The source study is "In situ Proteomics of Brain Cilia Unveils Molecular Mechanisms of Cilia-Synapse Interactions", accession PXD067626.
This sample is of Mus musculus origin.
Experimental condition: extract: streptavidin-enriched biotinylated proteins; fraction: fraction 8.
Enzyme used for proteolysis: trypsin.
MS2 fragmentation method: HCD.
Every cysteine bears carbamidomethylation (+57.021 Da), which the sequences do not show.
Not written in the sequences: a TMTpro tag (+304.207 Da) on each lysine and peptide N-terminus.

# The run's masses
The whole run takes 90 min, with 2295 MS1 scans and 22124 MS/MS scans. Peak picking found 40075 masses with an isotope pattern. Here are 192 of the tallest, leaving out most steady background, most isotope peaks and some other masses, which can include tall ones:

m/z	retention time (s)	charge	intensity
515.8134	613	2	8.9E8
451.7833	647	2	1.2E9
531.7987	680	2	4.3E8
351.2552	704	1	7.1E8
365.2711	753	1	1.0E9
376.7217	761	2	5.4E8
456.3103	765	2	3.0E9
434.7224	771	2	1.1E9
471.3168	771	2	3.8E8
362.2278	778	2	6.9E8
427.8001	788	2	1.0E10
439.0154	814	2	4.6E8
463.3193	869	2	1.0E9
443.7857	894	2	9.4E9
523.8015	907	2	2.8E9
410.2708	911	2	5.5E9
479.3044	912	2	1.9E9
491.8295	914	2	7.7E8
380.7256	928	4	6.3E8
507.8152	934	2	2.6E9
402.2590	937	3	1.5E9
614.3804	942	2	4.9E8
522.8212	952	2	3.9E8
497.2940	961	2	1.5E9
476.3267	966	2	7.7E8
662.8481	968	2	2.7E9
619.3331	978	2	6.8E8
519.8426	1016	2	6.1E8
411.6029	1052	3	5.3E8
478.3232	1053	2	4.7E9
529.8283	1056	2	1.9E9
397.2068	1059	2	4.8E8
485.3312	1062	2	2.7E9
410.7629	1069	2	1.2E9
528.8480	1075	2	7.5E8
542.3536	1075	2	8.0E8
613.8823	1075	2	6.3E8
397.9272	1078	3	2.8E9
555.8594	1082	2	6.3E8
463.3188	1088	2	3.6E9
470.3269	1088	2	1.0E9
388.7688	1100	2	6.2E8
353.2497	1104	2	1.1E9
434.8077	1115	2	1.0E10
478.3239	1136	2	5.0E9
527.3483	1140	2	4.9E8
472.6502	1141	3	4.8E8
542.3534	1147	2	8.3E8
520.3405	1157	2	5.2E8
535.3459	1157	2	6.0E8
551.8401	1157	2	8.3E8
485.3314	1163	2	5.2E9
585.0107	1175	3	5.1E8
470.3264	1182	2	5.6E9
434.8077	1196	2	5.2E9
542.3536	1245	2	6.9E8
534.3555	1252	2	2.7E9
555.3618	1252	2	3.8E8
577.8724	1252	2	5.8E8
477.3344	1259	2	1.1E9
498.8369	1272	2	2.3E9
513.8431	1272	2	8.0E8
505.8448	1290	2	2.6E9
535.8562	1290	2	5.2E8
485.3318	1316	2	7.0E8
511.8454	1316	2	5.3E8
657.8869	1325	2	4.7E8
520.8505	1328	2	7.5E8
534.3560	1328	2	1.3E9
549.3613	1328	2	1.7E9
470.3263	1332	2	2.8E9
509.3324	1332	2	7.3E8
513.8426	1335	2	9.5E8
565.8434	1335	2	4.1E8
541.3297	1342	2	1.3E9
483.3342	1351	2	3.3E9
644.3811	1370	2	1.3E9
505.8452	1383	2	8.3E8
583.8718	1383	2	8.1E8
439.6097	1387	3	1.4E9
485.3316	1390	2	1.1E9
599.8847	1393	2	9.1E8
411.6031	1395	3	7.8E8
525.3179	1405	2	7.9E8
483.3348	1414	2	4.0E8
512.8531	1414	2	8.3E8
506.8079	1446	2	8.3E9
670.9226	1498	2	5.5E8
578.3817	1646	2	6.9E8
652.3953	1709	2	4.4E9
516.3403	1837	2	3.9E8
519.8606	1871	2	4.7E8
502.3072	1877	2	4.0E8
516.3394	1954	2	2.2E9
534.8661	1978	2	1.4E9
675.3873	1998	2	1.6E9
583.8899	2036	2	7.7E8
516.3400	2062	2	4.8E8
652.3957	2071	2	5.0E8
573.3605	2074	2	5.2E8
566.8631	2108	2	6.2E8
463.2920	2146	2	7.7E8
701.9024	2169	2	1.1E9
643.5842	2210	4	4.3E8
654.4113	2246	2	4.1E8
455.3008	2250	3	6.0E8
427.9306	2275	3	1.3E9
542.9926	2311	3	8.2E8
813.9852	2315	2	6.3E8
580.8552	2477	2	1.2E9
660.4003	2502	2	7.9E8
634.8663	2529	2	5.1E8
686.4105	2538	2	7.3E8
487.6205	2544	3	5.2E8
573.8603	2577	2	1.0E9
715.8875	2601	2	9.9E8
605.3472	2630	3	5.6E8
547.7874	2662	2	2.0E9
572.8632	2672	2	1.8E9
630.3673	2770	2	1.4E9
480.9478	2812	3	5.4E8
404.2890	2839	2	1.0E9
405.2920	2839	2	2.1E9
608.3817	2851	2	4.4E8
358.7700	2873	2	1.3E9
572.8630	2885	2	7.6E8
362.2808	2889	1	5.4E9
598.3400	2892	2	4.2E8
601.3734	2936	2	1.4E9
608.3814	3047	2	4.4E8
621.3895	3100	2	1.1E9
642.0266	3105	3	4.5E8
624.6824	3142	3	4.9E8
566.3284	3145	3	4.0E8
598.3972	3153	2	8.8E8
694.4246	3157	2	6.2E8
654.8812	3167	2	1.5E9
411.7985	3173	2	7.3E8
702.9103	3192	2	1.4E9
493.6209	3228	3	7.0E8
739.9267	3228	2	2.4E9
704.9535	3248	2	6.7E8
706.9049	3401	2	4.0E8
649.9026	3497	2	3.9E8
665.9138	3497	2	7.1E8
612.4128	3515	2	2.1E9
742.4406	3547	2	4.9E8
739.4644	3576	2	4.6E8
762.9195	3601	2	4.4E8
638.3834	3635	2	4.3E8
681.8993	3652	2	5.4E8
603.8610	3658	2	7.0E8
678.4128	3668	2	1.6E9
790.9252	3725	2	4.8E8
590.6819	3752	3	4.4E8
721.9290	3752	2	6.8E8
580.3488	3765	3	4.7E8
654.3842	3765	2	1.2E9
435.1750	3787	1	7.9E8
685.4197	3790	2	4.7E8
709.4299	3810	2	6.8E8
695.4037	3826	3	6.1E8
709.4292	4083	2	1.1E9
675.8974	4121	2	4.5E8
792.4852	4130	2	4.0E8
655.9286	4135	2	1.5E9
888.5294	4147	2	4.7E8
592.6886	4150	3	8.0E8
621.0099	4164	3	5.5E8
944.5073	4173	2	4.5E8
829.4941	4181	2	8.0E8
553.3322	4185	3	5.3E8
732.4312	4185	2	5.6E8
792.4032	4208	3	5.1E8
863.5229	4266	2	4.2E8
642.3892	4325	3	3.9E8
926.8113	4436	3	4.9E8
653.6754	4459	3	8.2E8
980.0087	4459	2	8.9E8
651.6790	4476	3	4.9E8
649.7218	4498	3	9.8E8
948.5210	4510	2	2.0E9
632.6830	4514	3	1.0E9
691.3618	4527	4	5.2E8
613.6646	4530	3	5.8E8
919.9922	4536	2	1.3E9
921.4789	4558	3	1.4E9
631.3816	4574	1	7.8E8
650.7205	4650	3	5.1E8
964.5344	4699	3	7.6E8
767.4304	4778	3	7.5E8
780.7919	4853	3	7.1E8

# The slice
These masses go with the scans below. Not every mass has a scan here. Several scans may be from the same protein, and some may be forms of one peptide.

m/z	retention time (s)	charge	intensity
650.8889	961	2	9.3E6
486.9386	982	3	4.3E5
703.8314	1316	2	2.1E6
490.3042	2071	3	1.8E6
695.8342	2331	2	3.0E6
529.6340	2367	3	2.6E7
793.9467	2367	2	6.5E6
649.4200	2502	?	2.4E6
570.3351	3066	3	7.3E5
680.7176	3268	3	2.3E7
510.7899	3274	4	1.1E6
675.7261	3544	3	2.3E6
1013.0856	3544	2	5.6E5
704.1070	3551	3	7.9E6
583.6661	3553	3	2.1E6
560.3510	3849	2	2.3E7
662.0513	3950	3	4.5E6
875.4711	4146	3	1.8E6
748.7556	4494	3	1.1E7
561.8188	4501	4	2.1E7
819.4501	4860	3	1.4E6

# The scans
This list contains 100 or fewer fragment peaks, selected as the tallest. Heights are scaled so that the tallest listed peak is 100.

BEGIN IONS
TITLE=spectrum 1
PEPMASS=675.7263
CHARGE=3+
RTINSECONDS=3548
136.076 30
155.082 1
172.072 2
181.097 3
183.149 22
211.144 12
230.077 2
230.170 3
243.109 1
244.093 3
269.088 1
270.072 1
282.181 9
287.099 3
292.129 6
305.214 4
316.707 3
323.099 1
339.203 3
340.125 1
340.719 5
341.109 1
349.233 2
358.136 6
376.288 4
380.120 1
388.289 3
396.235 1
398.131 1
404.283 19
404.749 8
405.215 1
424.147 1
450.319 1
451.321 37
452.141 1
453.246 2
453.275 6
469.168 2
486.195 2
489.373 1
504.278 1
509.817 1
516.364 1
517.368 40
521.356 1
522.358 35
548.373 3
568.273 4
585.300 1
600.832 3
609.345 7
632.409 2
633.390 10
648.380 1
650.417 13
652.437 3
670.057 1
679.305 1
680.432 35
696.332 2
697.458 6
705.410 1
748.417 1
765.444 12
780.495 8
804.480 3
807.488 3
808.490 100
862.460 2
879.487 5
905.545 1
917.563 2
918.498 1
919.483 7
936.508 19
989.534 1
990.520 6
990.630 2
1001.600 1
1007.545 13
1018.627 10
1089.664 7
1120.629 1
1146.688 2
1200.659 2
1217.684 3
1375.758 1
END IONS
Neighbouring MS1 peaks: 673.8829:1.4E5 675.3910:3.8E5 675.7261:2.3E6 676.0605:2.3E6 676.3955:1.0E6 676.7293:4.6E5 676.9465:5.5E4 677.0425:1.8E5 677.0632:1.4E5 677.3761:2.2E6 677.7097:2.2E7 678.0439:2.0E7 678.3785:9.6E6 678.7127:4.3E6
Match: VLYQPLAGNDQAK
Match confidence: near certain, 99%
Assigned peaks: 136.076: Y immonium | 172.072: internal-GN | 183.149: internal-PL-CO | 211.144: internal-PL | 230.077: internal-ND | 243.109: internal-AGN | 244.093: internal-DQ | 282.181: internal-PLA | 287.099: internal-GND | 292.129: internal-YQ | 305.214: intact tag | 339.203: internal-QPL | 358.136: internal-NDQ | 376.288: a1 | 404.283: b1 | 405.215: internal-LYQ | 451.321: y1 | 453.246: internal-PLAGN | 489.373: a2 | 504.278: y7(2+) | 517.368: b2 | 522.358: y2 | 568.273: internal-PLAGND | 600.832: y9-NH3(2+) | 609.345: y9(2+) | 632.409: y3-H2O | 633.390: y3-NH3 | 650.417: y3 | 652.437: a3 | 670.057: parent-NH3(3+) | 680.432: b3 | 748.417: y4-NH3 | 765.444: y4 | 780.495: a4 | 808.490: b4 | 862.460: y5-NH3 | 879.487: y5 | 905.545: b5 | 918.498: y6-H2O | 919.483: y6-NH3 | 936.508: y6 | 989.534: y7-H2O | 990.520: y7-NH3 | 990.630: a6 | 1001.600: b6-NH3 | 1007.545: y7 | 1018.627: b6 | 1089.664: b7 | 1120.629: y8 | 1146.688: b8 | 1200.659: y9-NH3 | 1217.684: y9 | 1375.758: b10

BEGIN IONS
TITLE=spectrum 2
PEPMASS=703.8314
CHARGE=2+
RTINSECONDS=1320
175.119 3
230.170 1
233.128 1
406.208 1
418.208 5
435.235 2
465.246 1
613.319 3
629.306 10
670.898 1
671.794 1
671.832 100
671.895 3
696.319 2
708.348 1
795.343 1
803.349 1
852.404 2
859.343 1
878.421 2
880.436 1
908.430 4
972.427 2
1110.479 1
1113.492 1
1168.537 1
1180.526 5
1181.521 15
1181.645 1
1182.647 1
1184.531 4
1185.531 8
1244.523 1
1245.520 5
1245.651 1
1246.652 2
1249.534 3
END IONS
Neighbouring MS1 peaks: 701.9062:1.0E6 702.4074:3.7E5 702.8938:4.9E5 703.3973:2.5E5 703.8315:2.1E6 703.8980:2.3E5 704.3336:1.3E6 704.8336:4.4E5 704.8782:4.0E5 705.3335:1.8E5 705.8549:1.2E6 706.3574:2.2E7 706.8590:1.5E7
Match: CM[Oxidation]SCLPYR
Match confidence: very likely, 90%
Assigned peaks: 175.119: y1 | 418.208: y3-NH3 | 435.235: y3 | 465.246: b1 | 671.832: parent-CH4SO(2+) | 708.348: y5 | 795.343: b4-CH4SO | 859.343: b4 | 878.421: y7-CH4SO | 908.430: b5-CH4SO | 972.427: b5 | 1168.537: b7-CH4SO

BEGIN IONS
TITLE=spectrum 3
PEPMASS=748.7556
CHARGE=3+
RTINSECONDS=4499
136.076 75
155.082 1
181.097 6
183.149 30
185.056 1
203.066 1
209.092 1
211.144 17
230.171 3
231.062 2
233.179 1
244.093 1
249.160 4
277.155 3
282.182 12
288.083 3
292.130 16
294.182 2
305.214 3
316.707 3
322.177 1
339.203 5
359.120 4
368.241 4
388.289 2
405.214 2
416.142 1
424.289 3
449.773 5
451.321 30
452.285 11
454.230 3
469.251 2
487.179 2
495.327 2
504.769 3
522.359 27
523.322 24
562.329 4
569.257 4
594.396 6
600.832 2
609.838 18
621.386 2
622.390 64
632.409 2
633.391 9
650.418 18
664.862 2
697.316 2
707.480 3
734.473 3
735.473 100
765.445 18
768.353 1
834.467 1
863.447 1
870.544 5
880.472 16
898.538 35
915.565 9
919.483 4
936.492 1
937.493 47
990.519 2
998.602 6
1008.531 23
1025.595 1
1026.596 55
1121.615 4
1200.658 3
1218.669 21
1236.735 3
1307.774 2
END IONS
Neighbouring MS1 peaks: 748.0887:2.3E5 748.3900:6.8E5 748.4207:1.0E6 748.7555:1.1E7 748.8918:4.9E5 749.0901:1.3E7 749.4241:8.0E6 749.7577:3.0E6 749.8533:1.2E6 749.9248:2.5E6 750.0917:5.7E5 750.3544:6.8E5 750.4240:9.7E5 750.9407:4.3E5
Relative to scan 1, this peptide measures about 219.09 Da heavier. The peaks in common include that scan's y1, y2, y3 and y4.
Match: FAVLYQPLAGN[Deamidated]DQAK
Match confidence: near certain, 99%
Assigned peaks: 136.076: Y immonium | 183.149: internal-PL-CO | 203.066: internal-N[Deamidated]D-CO | 211.144: internal-PL | 231.062: internal-N[Deamidated]D | 244.093: internal-DQ | 249.160: internal-LY-CO | 277.155: internal-LY | 282.182: internal-PLA | 288.083: internal-GN[Deamidated]D | 292.130: internal-YQ | 305.214: intact tag | 339.203: internal-QPL | 359.120: internal-N[Deamidated]DQ | 405.214: internal-LYQ | 416.142: internal-GN[Deamidated]DQ | 424.289: a1 | 451.321: y1 | 452.285: b1 | 454.230: internal-PLAGN[Deamidated] | 469.251: y6(2+) | 495.327: a2 | 504.769: y7(2+) | 522.359: y2 | 523.322: b2 | 569.257: internal-PLAGN[Deamidated]D | 594.396: a3 | 600.832: y9-H2O(2+) | 609.838: y9(2+) | 622.390: b3 | 632.409: y3-H2O | 633.391: y3-NH3 | 650.418: y3 | 664.862: y10-H2O(2+) | 707.480: a4 | 735.473: b4 | 765.445: y4 | 863.447: y5-NH3 | 870.544: a5 | 880.472: y5 | 898.538: b5 | 919.483: y6-H2O | 937.493: y6 | 990.519: y7-H2O | 998.602: a6 | 1008.531: y7 | 1026.596: b6 | 1121.615: y8 | 1200.658: y9-H2O | 1218.669: y9 | 1236.735: b8 | 1307.774: b9

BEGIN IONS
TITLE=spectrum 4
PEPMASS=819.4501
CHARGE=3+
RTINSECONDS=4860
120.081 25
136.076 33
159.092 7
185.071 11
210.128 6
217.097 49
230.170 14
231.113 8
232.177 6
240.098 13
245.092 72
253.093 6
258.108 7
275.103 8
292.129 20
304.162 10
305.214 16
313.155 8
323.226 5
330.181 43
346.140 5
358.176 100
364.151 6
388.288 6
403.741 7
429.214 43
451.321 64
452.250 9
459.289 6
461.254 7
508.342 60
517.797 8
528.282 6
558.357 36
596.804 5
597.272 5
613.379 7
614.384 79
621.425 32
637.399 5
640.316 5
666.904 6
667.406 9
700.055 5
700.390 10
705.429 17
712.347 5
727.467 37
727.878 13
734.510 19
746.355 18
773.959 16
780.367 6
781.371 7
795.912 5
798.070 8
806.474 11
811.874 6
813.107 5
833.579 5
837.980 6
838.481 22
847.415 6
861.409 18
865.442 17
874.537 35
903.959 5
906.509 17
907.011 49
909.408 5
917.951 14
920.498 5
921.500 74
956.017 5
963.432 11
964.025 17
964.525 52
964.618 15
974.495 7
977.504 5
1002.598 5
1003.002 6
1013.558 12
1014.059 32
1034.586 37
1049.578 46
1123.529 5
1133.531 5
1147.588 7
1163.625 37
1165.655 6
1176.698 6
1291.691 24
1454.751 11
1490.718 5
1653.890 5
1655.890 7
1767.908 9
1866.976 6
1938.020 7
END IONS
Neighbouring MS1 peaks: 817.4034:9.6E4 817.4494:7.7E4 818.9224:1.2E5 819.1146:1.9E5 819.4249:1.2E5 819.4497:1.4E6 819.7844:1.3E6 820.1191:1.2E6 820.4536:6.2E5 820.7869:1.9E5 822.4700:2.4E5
Match: PGVFTDIEQYQFLYK
Match confidence: near certain, 99%
Assigned peaks: 120.081: F immonium | 136.076: Y immonium | 305.214: intact tag | 346.140: internal-FTD-H2O | 364.151: internal-FTD | 451.321: y1 | 459.289: b2 | 558.357: b3 | 614.384: y2 | 705.429: b4 | 727.467: y3 | 806.474: b5 | 874.537: y4 | 921.500: b6 | 1002.598: y5 | 1034.586: b7 | 1163.625: b8 | 1165.655: y6 | 1291.691: b9 | 1454.751: b10

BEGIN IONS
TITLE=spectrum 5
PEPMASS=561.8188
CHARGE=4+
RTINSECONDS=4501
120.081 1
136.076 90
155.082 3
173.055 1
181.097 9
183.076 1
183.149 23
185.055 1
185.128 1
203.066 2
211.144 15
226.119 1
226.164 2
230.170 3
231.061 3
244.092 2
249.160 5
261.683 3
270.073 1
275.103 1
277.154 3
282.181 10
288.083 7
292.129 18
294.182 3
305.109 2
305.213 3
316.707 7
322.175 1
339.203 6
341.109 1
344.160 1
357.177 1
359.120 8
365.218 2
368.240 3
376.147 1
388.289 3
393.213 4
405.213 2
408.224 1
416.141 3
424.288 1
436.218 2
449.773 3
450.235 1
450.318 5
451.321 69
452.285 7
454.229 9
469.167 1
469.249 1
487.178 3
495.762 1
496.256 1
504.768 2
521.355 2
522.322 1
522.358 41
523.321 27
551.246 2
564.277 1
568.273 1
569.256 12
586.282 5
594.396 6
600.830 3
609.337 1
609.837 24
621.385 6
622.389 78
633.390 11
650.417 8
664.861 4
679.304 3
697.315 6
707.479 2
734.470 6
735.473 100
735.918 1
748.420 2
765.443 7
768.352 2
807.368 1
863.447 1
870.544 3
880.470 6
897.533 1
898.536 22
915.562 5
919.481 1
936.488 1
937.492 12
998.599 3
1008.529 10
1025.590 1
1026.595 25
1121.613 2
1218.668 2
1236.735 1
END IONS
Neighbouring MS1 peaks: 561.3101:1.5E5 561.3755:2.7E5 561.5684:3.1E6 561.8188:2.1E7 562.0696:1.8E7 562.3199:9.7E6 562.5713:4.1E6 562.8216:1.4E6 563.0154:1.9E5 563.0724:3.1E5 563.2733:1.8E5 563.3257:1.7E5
Same neutral mass as scan 3, in a different charge state and at about the same time. Shared peaks include that scan's y5, y6, y6(2+), y7, y7(2+), y8, y9 and y9(2+).
Match: FAVLYQPLAGN[Deamidated]DQAK
Match confidence: near certain, 99%
Assigned peaks: 120.081: F immonium | 136.076: Y immonium | 173.055: internal-GN[Deamidated] | 183.149: internal-PL-CO | 185.128: internal-LA | 203.066: internal-N[Deamidated]D-CO | 211.144: internal-PL | 226.119: internal-QP | 226.164: y1(2+) | 231.061: internal-N[Deamidated]D | 244.092: internal-DQ | 249.160: internal-LY-CO | 261.683: y2(2+) | 277.154: internal-LY | 282.181: internal-PLA | 288.083: internal-GN[Deamidated]D | 292.129: internal-YQ | 305.213: intact tag | 339.203: internal-QPL | 357.177: internal-LAGN[Deamidated] | 359.120: internal-N[Deamidated]DQ | 405.213: internal-LYQ | 416.141: internal-GN[Deamidated]DQ | 424.288: a1 | 451.321: y1 | 452.285: b1 | 454.229: internal-PLAGN[Deamidated] | 469.249: y6(2+) | 495.762: y7-H2O(2+) | 496.256: y7-NH3(2+) | 504.768: y7(2+) | 522.358: y2 | 523.321: b2 | 569.256: internal-PLAGN[Deamidated]D | 594.396: a3 | 600.830: y9-H2O(2+) | 609.837: y9(2+) | 622.389: b3 | 633.390: y3-NH3 | 650.417: y3 | 664.861: y10-H2O(2+) | 707.479: a4 | 735.473: b4 | 748.420: y4-NH3 | 765.443: y4 | 863.447: y5-NH3 | 870.544: a5 | 880.470: y5 | 898.536: b5 | 919.481: y6-H2O | 937.492: y6 | 998.599: a6 | 1008.529: y7 | 1026.595: b6 | 1121.613: y8 | 1218.668: y9 | 1236.735: b8

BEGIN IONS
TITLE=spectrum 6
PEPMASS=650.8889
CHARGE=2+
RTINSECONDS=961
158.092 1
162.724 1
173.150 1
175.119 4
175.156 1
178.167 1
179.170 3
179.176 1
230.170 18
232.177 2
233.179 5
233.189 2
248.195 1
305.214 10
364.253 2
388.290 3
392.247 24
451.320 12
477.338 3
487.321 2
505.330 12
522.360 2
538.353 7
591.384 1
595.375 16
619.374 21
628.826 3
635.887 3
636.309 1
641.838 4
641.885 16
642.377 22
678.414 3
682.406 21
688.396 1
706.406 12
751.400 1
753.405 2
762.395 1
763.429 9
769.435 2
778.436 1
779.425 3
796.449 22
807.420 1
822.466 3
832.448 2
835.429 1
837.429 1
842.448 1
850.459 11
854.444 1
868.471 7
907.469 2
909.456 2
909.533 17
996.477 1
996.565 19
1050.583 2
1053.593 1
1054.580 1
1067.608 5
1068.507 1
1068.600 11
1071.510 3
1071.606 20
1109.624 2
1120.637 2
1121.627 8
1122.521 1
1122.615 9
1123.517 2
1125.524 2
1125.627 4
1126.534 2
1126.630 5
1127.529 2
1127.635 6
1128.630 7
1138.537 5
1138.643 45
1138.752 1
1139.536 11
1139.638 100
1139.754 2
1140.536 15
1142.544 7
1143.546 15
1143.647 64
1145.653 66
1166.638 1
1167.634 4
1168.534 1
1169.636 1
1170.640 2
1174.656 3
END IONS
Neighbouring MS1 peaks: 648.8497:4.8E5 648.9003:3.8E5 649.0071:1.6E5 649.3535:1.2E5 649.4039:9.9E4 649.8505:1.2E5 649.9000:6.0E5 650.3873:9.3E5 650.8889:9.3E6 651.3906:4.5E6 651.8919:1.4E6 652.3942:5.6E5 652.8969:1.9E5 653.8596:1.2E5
Match: SLNSGSK
Match confidence: near certain, 99%
Assigned peaks: 305.214: intact tag | 364.253: a1 | 392.247: b1 | 451.320: y1 | 477.338: a2 | 487.321: b2-H2O | 505.330: b2 | 538.353: y2 | 591.384: a3 | 595.375: y3 | 619.374: b3 | 641.885: parent-H2O(2+) | 642.377: parent-NH3(2+) | 678.414: a4 | 682.406: y4 | 688.396: b4-H2O | 706.406: b4 | 763.429: b5 | 778.436: y5-H2O | 779.425: y5-NH3 | 796.449: y5 | 822.466: a6 | 832.448: b6-H2O | 850.459: b6 | 909.533: y6

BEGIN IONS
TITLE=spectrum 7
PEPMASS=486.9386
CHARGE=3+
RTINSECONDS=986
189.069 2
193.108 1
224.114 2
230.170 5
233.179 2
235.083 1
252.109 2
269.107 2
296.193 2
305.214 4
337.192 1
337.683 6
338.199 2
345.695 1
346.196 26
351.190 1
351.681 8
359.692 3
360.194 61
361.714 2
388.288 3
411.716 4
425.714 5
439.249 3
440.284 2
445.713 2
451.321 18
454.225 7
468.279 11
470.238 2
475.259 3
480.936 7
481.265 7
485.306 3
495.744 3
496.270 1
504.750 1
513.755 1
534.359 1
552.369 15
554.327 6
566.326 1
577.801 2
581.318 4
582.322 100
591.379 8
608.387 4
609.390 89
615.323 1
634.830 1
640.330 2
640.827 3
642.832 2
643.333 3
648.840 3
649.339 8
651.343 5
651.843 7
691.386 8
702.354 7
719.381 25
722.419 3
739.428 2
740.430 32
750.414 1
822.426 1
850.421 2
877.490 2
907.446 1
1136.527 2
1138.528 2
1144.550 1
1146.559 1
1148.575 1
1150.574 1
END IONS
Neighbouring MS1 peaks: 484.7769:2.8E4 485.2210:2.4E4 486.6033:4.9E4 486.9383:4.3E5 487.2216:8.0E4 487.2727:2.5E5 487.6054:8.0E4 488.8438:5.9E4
Match: YNHMGTK
Match confidence: near certain, 99%
Assigned peaks: 189.069: internal-MG | 224.114: internal-NH-CO | 252.109: internal-NH | 269.107: internal-HM | 296.193: y3-H2O(2+) | 305.214: intact tag | 351.190: b3-H2O(2+) | 351.681: b3-NH3(2+) | 360.194: b3(2+) | 361.714: y4-H2O(2+) | 425.714: b4(2+) | 439.249: y5(2+) | 440.284: a1 | 445.713: b5-NH3(2+) | 451.321: y1 | 454.225: b5(2+) | 468.279: b1 | 480.936: parent-H2O(3+) | 481.265: parent-NH3(3+) | 495.744: b6-H2O(2+) | 496.270: y6(2+) | 504.750: b6(2+) | 534.359: y2-H2O | 552.369: y2 | 554.327: a2 | 582.322: b2 | 591.379: y3-H2O | 609.390: y3 | 691.386: a3 | 702.354: b3-NH3 | 719.381: b3 | 722.419: y4-H2O | 740.430: y4 | 822.426: a4 | 850.421: b4 | 877.490: y5 | 907.446: b5

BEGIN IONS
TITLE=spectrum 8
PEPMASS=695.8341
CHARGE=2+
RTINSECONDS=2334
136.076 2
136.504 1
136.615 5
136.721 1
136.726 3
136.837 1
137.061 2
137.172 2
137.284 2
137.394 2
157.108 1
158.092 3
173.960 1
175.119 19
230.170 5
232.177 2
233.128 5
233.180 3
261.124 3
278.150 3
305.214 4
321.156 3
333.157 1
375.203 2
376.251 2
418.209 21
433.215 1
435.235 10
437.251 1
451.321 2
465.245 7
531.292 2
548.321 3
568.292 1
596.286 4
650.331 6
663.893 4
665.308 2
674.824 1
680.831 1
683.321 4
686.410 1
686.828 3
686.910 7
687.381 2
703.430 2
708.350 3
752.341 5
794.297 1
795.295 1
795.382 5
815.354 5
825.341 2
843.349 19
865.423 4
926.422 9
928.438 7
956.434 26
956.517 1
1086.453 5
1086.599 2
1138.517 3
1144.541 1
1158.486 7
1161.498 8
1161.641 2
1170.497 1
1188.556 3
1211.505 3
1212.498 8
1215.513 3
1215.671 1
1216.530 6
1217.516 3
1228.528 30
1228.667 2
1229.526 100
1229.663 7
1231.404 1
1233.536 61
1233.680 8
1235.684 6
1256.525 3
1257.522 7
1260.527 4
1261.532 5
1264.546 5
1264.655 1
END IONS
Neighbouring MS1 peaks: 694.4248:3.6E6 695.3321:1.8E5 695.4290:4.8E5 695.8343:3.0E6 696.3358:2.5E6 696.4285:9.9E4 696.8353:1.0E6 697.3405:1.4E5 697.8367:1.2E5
Relative to scan 2, this peptide measures about 15.99 Da lighter. Shared peaks include that scan's b1, y1, y3 and y5. Moved by the same mass: scan 2's b4 to 843.349, b5 to 956.434.
Match: CMSCLPYR
Match confidence: near certain, 99%
Assigned peaks: 136.076: Y immonium | 157.108: y1-H2O | 158.092: y1-NH3 | 175.119: y1 | 305.214: intact tag | 321.156: y2-NH3 | 418.209: y3-NH3 | 435.235: y3 | 437.251: a1 | 465.245: b1 | 531.292: y4-NH3 | 548.321: y4 | 568.292: a2 | 596.286: b2 | 665.308: b3-H2O | 683.321: b3 | 686.828: parent-H2O(2+) | 708.350: y5 | 795.382: y6 | 815.354: a4 | 825.341: b4-H2O | 843.349: b4 | 926.422: y7 | 928.438: a5 | 956.434: b5

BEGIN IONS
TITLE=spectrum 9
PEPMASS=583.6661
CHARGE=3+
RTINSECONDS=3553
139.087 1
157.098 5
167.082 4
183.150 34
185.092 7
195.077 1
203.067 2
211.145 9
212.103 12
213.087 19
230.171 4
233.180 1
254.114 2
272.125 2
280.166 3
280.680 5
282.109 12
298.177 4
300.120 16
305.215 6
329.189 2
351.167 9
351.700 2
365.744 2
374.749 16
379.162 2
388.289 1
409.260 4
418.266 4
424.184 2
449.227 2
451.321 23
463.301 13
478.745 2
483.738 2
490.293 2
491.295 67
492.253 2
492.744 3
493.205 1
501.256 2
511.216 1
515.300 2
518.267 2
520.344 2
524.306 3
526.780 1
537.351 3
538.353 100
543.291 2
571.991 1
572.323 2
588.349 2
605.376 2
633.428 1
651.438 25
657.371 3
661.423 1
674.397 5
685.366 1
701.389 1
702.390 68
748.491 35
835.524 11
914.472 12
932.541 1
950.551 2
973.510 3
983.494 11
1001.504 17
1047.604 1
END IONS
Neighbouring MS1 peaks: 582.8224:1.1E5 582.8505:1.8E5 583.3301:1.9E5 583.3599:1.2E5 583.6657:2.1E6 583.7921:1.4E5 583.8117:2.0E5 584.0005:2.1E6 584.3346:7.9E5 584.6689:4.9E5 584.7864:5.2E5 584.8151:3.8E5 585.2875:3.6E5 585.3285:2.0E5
Match: WPNPDSPISK
Match confidence: near certain, 99%
Assigned peaks: 157.098: internal-SP-CO | 167.082: internal-SP-H2O | 183.150: internal-PI-CO | 185.092: internal-SP | 203.067: internal-DS | 211.145: internal-PI | 212.103: internal-PN | 213.087: internal-PD | 280.166: internal-SPI-H2O | 282.109: internal-PDS-H2O | 298.177: internal-SPI | 300.120: internal-PDS | 305.215: intact tag | 365.744: y4-H2O(2+) | 374.749: y4(2+) | 409.260: y5-H2O(2+) | 418.266: y5(2+) | 424.184: internal-PNPD | 451.321: y1 | 463.301: a1 | 491.295: b1 | 511.216: internal-PNPDS | 515.300: y7-H2O(2+) | 520.344: y2-H2O | 524.306: y7(2+) | 538.353: y2 | 572.323: y8-H2O(2+) | 588.349: b2 | 633.428: y3-H2O | 651.438: y3 | 674.397: a3 | 685.366: b3-NH3 | 702.390: b3 | 748.491: y4 | 835.524: y5 | 914.472: b5 | 932.541: y6-H2O | 950.551: y6 | 973.510: a6 | 983.494: b6-H2O | 1001.504: b6 | 1047.604: y7

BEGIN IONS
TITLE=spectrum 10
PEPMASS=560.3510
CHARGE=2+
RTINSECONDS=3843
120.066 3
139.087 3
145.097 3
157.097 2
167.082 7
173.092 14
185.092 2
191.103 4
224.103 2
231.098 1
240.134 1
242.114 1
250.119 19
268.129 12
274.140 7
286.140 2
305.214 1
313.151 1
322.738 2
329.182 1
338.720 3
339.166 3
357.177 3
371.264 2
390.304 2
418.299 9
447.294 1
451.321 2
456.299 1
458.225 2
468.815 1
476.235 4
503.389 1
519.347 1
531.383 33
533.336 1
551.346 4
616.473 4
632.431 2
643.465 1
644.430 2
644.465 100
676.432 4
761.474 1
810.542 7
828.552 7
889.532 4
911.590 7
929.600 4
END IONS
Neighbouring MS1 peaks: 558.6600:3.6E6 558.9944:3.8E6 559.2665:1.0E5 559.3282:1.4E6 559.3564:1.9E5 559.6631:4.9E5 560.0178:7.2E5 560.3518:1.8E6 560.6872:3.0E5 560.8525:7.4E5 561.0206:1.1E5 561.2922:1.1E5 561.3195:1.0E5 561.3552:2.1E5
Match: LLLPSTAT
Match confidence: near certain, 99%
Assigned peaks: 120.066: y1 | 157.097: internal-PS-CO | 167.082: internal-PS-H2O | 173.092: y2-H2O | 185.092: internal-PS | 191.103: y2 | 268.129: internal-PST-H2O | 274.140: y3-H2O | 286.140: internal-PST | 305.214: intact tag | 357.177: internal-PSTA | 390.304: a1 | 418.299: b1 | 458.225: y5-H2O | 476.235: y5 | 503.389: a2 | 531.383: b2 | 551.346: parent-H2O(2+) | 616.473: a3 | 644.465: b3 | 810.542: b5-H2O | 828.552: b5 | 911.590: b6-H2O | 929.600: b6

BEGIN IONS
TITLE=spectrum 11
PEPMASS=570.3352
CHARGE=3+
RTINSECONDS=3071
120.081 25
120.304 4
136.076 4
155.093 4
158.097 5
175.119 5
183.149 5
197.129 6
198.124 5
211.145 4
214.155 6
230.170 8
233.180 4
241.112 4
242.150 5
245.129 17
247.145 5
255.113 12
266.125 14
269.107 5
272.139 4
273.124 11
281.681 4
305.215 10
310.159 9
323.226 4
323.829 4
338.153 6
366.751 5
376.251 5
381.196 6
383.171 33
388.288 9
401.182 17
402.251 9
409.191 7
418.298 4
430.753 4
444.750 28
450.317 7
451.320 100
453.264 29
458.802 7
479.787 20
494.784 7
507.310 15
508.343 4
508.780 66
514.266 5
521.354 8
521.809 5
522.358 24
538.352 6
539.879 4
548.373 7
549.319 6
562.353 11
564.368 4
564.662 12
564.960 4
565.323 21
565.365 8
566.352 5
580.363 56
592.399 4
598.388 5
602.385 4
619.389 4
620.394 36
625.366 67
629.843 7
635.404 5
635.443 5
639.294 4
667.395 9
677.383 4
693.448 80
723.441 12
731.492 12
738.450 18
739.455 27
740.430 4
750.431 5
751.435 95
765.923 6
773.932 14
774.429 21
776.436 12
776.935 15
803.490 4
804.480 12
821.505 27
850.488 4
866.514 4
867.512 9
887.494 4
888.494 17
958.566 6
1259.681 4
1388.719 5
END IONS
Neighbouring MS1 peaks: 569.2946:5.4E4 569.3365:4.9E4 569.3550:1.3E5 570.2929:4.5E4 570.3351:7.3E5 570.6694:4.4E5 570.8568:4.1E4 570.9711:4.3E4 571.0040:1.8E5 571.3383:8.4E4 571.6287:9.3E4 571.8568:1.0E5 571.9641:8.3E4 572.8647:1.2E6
Match: TTLMHQLEK
Match confidence: near certain, 99%
Assigned peaks: 214.155: internal-QL-CO | 241.112: internal-MH-CO | 242.150: internal-QL | 266.125: internal-HQ | 269.107: internal-MH | 281.681: y2-H2O(2+) | 305.215: intact tag | 402.251: y4-H2O(2+) | 444.750: b5(2+) | 451.320: y1 | 479.787: y5(2+) | 507.310: b2 | 508.780: b6(2+) | 562.353: y2-H2O | 564.662: parent-NH3(3+) | 565.323: b7(2+) | 580.363: y2 | 592.399: a3 | 602.385: b3-H2O | 620.394: b3 | 629.843: b8(2+) | 693.448: y3 | 723.441: a4 | 751.435: b4 | 803.490: y4-H2O | 804.480: y4-NH3 | 821.505: y4 | 888.494: b5 | 958.566: y5

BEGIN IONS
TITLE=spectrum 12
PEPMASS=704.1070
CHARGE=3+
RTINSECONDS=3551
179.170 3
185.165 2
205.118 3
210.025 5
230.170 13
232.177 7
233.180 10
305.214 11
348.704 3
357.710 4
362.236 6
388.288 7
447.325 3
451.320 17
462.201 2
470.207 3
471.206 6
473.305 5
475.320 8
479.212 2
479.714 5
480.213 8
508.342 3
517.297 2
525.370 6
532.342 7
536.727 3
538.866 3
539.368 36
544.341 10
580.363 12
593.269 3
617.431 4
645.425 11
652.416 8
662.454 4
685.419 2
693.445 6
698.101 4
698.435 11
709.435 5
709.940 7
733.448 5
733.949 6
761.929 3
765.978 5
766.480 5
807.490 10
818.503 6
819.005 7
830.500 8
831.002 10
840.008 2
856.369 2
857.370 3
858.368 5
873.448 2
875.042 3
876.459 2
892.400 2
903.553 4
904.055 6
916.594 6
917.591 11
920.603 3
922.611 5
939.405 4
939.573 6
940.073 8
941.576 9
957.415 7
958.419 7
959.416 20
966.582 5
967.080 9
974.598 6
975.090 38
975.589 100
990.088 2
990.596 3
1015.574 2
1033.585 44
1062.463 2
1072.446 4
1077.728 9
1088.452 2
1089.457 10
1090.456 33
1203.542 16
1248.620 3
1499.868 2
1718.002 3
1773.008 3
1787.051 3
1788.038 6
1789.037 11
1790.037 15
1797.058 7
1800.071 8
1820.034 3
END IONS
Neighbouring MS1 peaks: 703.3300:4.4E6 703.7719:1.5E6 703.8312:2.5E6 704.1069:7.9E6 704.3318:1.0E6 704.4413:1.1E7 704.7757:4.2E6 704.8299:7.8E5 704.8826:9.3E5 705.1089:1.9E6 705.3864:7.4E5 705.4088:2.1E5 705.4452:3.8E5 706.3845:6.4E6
Match: GLGLKPENLEK
Match confidence: near certain, 99%
Assigned peaks: 305.214: intact tag | 362.236: b1 | 447.325: a2 | 451.320: y1 | 475.320: b2 | 517.297: y6(2+) | 532.342: b3 | 539.368: b5(2+) | 580.363: y2 | 617.431: a4 | 645.425: b4 | 652.416: b7(2+) | 693.445: y3 | 698.101: parent-H2O(3+) | 698.435: parent-NH3(3+) | 709.435: b8(2+) | 709.940: b8(2+)+i | 733.448: y7(2+) | 733.949: y7(2+)+i | 765.978: b9(2+) | 766.480: b9(2+)+i | 807.490: y4 | 818.503: y9(2+) | 819.005: y9(2+)+i | 830.500: b10(2+) | 831.002: b10(2+)+i | 875.042: y10(2+) | 1015.574: y6-H2O | 1033.585: y6 | 1077.728: b5

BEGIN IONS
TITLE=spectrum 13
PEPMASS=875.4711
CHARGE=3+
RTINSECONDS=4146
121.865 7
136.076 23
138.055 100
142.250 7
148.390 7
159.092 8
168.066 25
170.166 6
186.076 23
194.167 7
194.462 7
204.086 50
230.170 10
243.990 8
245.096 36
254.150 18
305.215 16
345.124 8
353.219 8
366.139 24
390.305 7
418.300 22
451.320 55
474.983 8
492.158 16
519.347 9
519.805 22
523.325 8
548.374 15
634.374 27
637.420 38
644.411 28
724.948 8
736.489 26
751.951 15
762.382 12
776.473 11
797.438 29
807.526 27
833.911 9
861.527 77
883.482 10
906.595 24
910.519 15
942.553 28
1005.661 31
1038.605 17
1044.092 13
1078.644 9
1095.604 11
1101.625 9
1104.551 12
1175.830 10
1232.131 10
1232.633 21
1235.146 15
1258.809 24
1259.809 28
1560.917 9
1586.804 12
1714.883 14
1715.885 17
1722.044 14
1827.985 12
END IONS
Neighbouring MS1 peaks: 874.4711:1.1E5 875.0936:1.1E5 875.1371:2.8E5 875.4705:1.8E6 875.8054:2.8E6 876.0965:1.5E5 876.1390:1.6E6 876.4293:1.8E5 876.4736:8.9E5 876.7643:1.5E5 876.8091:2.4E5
Match: LTDYINANYVDGYNRPK
Match confidence: very likely, 90%
Assigned peaks: 136.076: Y immonium | 305.215: intact tag | 390.305: a1 | 418.300: b1 | 451.320: y1 | 519.347: b2 | 519.805: y6(2+) | 548.374: y2 | 634.374: b3 | 797.438: b4 | 910.519: b5 | 1038.605: y6 | 1095.604: b7 | 1586.804: b11 | 1714.883: y12 | 1715.885: y12+i | 1827.985: y13

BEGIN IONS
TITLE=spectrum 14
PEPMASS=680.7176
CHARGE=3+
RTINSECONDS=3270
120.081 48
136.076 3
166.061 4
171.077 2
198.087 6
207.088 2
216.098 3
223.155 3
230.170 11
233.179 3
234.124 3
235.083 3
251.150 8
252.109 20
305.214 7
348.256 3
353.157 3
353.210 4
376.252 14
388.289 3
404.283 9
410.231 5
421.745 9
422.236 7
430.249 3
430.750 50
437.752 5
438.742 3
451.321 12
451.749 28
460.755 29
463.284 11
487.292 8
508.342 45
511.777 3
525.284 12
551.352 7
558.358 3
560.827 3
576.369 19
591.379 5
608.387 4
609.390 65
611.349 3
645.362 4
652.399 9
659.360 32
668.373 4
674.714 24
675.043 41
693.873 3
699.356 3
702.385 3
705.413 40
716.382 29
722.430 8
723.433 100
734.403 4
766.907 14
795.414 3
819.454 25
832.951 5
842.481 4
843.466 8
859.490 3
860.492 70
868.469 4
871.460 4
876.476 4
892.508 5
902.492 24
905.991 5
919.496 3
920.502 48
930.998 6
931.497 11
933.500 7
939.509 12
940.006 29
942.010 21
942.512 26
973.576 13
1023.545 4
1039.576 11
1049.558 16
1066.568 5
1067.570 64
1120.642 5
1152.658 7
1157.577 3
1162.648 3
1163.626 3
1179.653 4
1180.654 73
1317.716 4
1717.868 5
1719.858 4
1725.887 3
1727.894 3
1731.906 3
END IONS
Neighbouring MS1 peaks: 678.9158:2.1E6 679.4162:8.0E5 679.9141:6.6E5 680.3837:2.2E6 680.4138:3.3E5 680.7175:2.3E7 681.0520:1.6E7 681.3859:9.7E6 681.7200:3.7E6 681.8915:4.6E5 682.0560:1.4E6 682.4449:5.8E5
Match: ASLENTFIHNTGK
Match confidence: near certain, 99%
Assigned peaks: 120.081: F immonium | 198.087: internal-NT-H2O | 216.098: internal-NT | 223.155: internal-IH-CO | 251.150: internal-IH | 252.109: internal-HN | 305.214: intact tag | 348.256: a1 | 353.157: internal-HNT | 376.252: b1 | 421.745: y5-H2O(2+) | 422.236: y5-NH3(2+) | 430.750: y5(2+) | 451.321: y1 | 463.284: b2 | 487.292: y6(2+) | 508.342: y2 | 558.358: b3-H2O | 560.827: y7(2+) | 576.369: b3 | 591.379: y3-H2O | 609.390: y3 | 611.349: y8(2+) | 659.360: b9(2+) | 668.373: y9(2+) | 674.714: parent-H2O(3+) | 675.043: parent-NH3(3+) | 705.413: b4 | 716.382: b10(2+) | 723.433: y4 | 766.907: b11(2+) | 795.414: b12(2+) | 819.454: b5 | 832.951: y12(2+) | 842.481: y5-H2O | 843.466: y5-NH3 | 860.492: y5 | 892.508: a6 | 902.492: b6-H2O | 920.502: b6 | 973.576: y6 | 1039.576: a7 | 1049.558: b7-H2O | 1067.570: b7 | 1120.642: y7 | 1152.658: a8 | 1162.648: b8-H2O | 1163.626: b8-NH3 | 1180.654: b8 | 1317.716: b9

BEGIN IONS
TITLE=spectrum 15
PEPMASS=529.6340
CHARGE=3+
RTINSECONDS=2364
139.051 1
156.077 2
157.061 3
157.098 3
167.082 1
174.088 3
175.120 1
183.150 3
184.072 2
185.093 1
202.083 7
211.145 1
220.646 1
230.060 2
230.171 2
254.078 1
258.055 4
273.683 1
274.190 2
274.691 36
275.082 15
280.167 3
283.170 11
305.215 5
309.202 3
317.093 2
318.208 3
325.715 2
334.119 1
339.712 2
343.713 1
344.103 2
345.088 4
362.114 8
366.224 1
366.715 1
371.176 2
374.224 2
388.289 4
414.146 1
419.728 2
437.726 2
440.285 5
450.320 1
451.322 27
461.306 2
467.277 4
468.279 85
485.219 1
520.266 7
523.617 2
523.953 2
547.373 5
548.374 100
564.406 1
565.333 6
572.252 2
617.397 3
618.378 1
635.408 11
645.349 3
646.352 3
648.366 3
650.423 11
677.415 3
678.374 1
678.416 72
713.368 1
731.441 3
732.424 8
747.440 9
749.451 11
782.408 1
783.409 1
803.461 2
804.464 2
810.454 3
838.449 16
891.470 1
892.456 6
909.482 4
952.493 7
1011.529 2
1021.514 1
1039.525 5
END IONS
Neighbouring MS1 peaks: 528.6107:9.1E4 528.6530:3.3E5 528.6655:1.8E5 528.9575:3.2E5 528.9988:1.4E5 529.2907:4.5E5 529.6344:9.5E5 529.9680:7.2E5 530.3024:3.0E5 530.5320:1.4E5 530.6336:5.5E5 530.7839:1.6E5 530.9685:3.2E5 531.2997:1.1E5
Match: YPICNSPK
Match confidence: near certain, 99%
Assigned peaks: 157.098: internal-SP-CO | 167.082: internal-SP-H2O | 174.088: internal-NS-CO | 183.150: internal-PI-CO | 184.072: internal-NS-H2O | 185.093: internal-SP | 202.083: internal-NS | 211.145: internal-PI | 274.691: y2(2+) | 275.082: internal-CN | 305.215: intact tag | 309.202: y3-H2O(2+) | 318.208: y3(2+) | 344.103: internal-CNS-H2O | 362.114: internal-CNS | 366.224: y4-H2O(2+) | 366.715: y4-NH3(2+) | 371.176: internal-PIC | 440.285: a1 | 451.322: y1 | 468.279: b1 | 485.219: internal-PICN | 548.374: y2 | 565.333: b2 | 572.252: internal-PICNS | 617.397: y3-H2O | 618.378: y3-NH3 | 635.408: y3 | 650.423: a3 | 678.416: b3 | 731.441: y4-H2O | 732.424: y4-NH3 | 749.451: y4 | 810.454: a4 | 838.449: b4 | 891.470: y5-H2O | 892.456: y5-NH3 | 909.482: y5 | 952.493: b5 | 1011.529: a6 | 1021.514: b6-H2O | 1039.525: b6

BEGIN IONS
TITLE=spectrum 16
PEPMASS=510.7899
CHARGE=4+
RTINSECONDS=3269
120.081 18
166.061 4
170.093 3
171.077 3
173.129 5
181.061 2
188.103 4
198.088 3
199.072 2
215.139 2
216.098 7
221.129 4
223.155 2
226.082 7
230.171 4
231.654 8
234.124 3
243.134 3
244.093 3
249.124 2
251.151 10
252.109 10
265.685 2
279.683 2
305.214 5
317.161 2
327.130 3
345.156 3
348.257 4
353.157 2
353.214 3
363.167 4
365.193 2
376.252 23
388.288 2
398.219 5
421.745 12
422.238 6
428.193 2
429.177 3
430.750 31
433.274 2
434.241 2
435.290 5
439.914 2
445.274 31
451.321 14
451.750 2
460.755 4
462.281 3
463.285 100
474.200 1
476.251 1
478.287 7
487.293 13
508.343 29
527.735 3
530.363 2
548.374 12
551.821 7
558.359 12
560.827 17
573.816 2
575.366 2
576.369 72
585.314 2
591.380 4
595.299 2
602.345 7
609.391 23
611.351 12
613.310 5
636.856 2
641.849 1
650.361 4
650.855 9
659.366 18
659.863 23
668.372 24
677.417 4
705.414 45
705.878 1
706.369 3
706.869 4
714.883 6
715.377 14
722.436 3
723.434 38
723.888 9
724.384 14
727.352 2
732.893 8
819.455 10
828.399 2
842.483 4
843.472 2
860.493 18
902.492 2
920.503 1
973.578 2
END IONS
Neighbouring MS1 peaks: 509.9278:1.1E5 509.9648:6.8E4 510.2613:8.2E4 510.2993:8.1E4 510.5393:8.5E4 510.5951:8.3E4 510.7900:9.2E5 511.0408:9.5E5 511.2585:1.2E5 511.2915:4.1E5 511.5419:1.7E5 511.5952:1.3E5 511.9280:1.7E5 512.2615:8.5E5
The same neutral mass as scan 14, at another charge and at about the same time. The peaks in common include scan 14's y4, y5, y5(2+), y6, y6(2+), y7(2+), y8(2+) and y9(2+).
Match: ASLENTFIHNTGK
Match confidence: near certain, 99%
Assigned peaks: 120.081: F immonium | 188.103: internal-NT-CO | 198.088: internal-NT-H2O | 215.139: internal-LE-CO | 216.098: internal-NT | 221.129: internal-TF-CO | 223.155: internal-IH-CO | 226.082: internal-EN-H2O | 243.134: internal-LE | 244.093: internal-EN | 249.124: internal-TF | 251.151: internal-IH | 252.109: internal-HN | 305.214: intact tag | 345.156: internal-NTF-H2O | 348.257: a1 | 353.157: internal-HNT | 353.214: y4-H2O(2+) | 363.167: internal-NTF | 365.193: internal-IHN | 376.252: b1 | 398.219: internal-FIH | 421.745: y5-H2O(2+) | 422.238: y5-NH3(2+) | 430.750: y5(2+) | 435.290: a2 | 445.274: b2-H2O | 451.321: y1 | 463.285: b2 | 476.251: internal-NTFI | 478.287: y6-H2O(2+) | 487.293: y6(2+) | 508.343: y2 | 548.374: a3 | 551.821: y7-H2O(2+) | 558.359: b3-H2O | 560.827: y7(2+) | 576.369: b3 | 591.380: y3-H2O | 602.345: y8-H2O(2+) | 609.391: y3 | 611.351: y8(2+) | 650.361: b9-H2O(2+) | 659.366: b9(2+) | 659.863: y9-NH3(2+) | 668.372: y9(2+) | 677.417: a4 | 705.414: b4 | 723.434: y4 | 723.888: y10-H2O(2+) | 724.384: y10-NH3(2+) | 732.893: y10(2+) | 819.455: b5 | 842.483: y5-H2O | 843.472: y5-NH3 | 860.493: y5 | 902.492: b6-H2O | 920.503: b6 | 973.578: y6

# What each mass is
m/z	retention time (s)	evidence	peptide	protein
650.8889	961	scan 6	SLNSGSK	Ptprz1
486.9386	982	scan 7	YNHMGTK	Ptprz1
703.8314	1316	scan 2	CM[Oxidation]SCLPYR	Ptprz1
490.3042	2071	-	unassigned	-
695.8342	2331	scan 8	CMSCLPYR	Ptprz1
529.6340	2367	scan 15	YPICNSPK	Ptprz1
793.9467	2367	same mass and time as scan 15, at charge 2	YPICNSPK	Ptprz1
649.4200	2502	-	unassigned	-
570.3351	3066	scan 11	TTLMHQLEK	Ptprz1
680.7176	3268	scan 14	ASLENTFIHNTGK	Ptprz1
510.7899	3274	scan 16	ASLENTFIHNTGK	Ptprz1
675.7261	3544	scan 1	VLYQPLAGNDQAK	Ptprz1
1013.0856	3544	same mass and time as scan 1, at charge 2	VLYQPLAGNDQAK	Ptprz1
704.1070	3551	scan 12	GLGLKPENLEK	Lpcat1
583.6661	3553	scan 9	WPNPDSPISK	Ptprz1
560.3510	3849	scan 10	LLLPSTAT	Ptprz1
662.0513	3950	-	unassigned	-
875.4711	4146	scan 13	LTDYINANYVDGYNRPK	Ptprz1
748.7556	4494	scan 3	FAVLYQPLAGN[Deamidated]DQAK	Ptprz1
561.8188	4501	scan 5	FAVLYQPLAGN[Deamidated]DQAK	Ptprz1
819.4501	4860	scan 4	PGVFTDIEQYQFLYK	Ptprz1

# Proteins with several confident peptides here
- Scans 1, 2, 3, 4, 5, 6, 7, 8, 9, 10, 11, 13, 14, 15 and 16: 12 peptides of Receptor-type tyrosine-protein phosphatase zeta (Ptprz1, B9EKR1). These scans cover residues 53-60, 88-100, 346-360, 467-473, 537-543, 1400-1407, 1448-1455, 1776-1792, 2188-2197, 2234-2242 and 2260-2274 of its 2312 residues.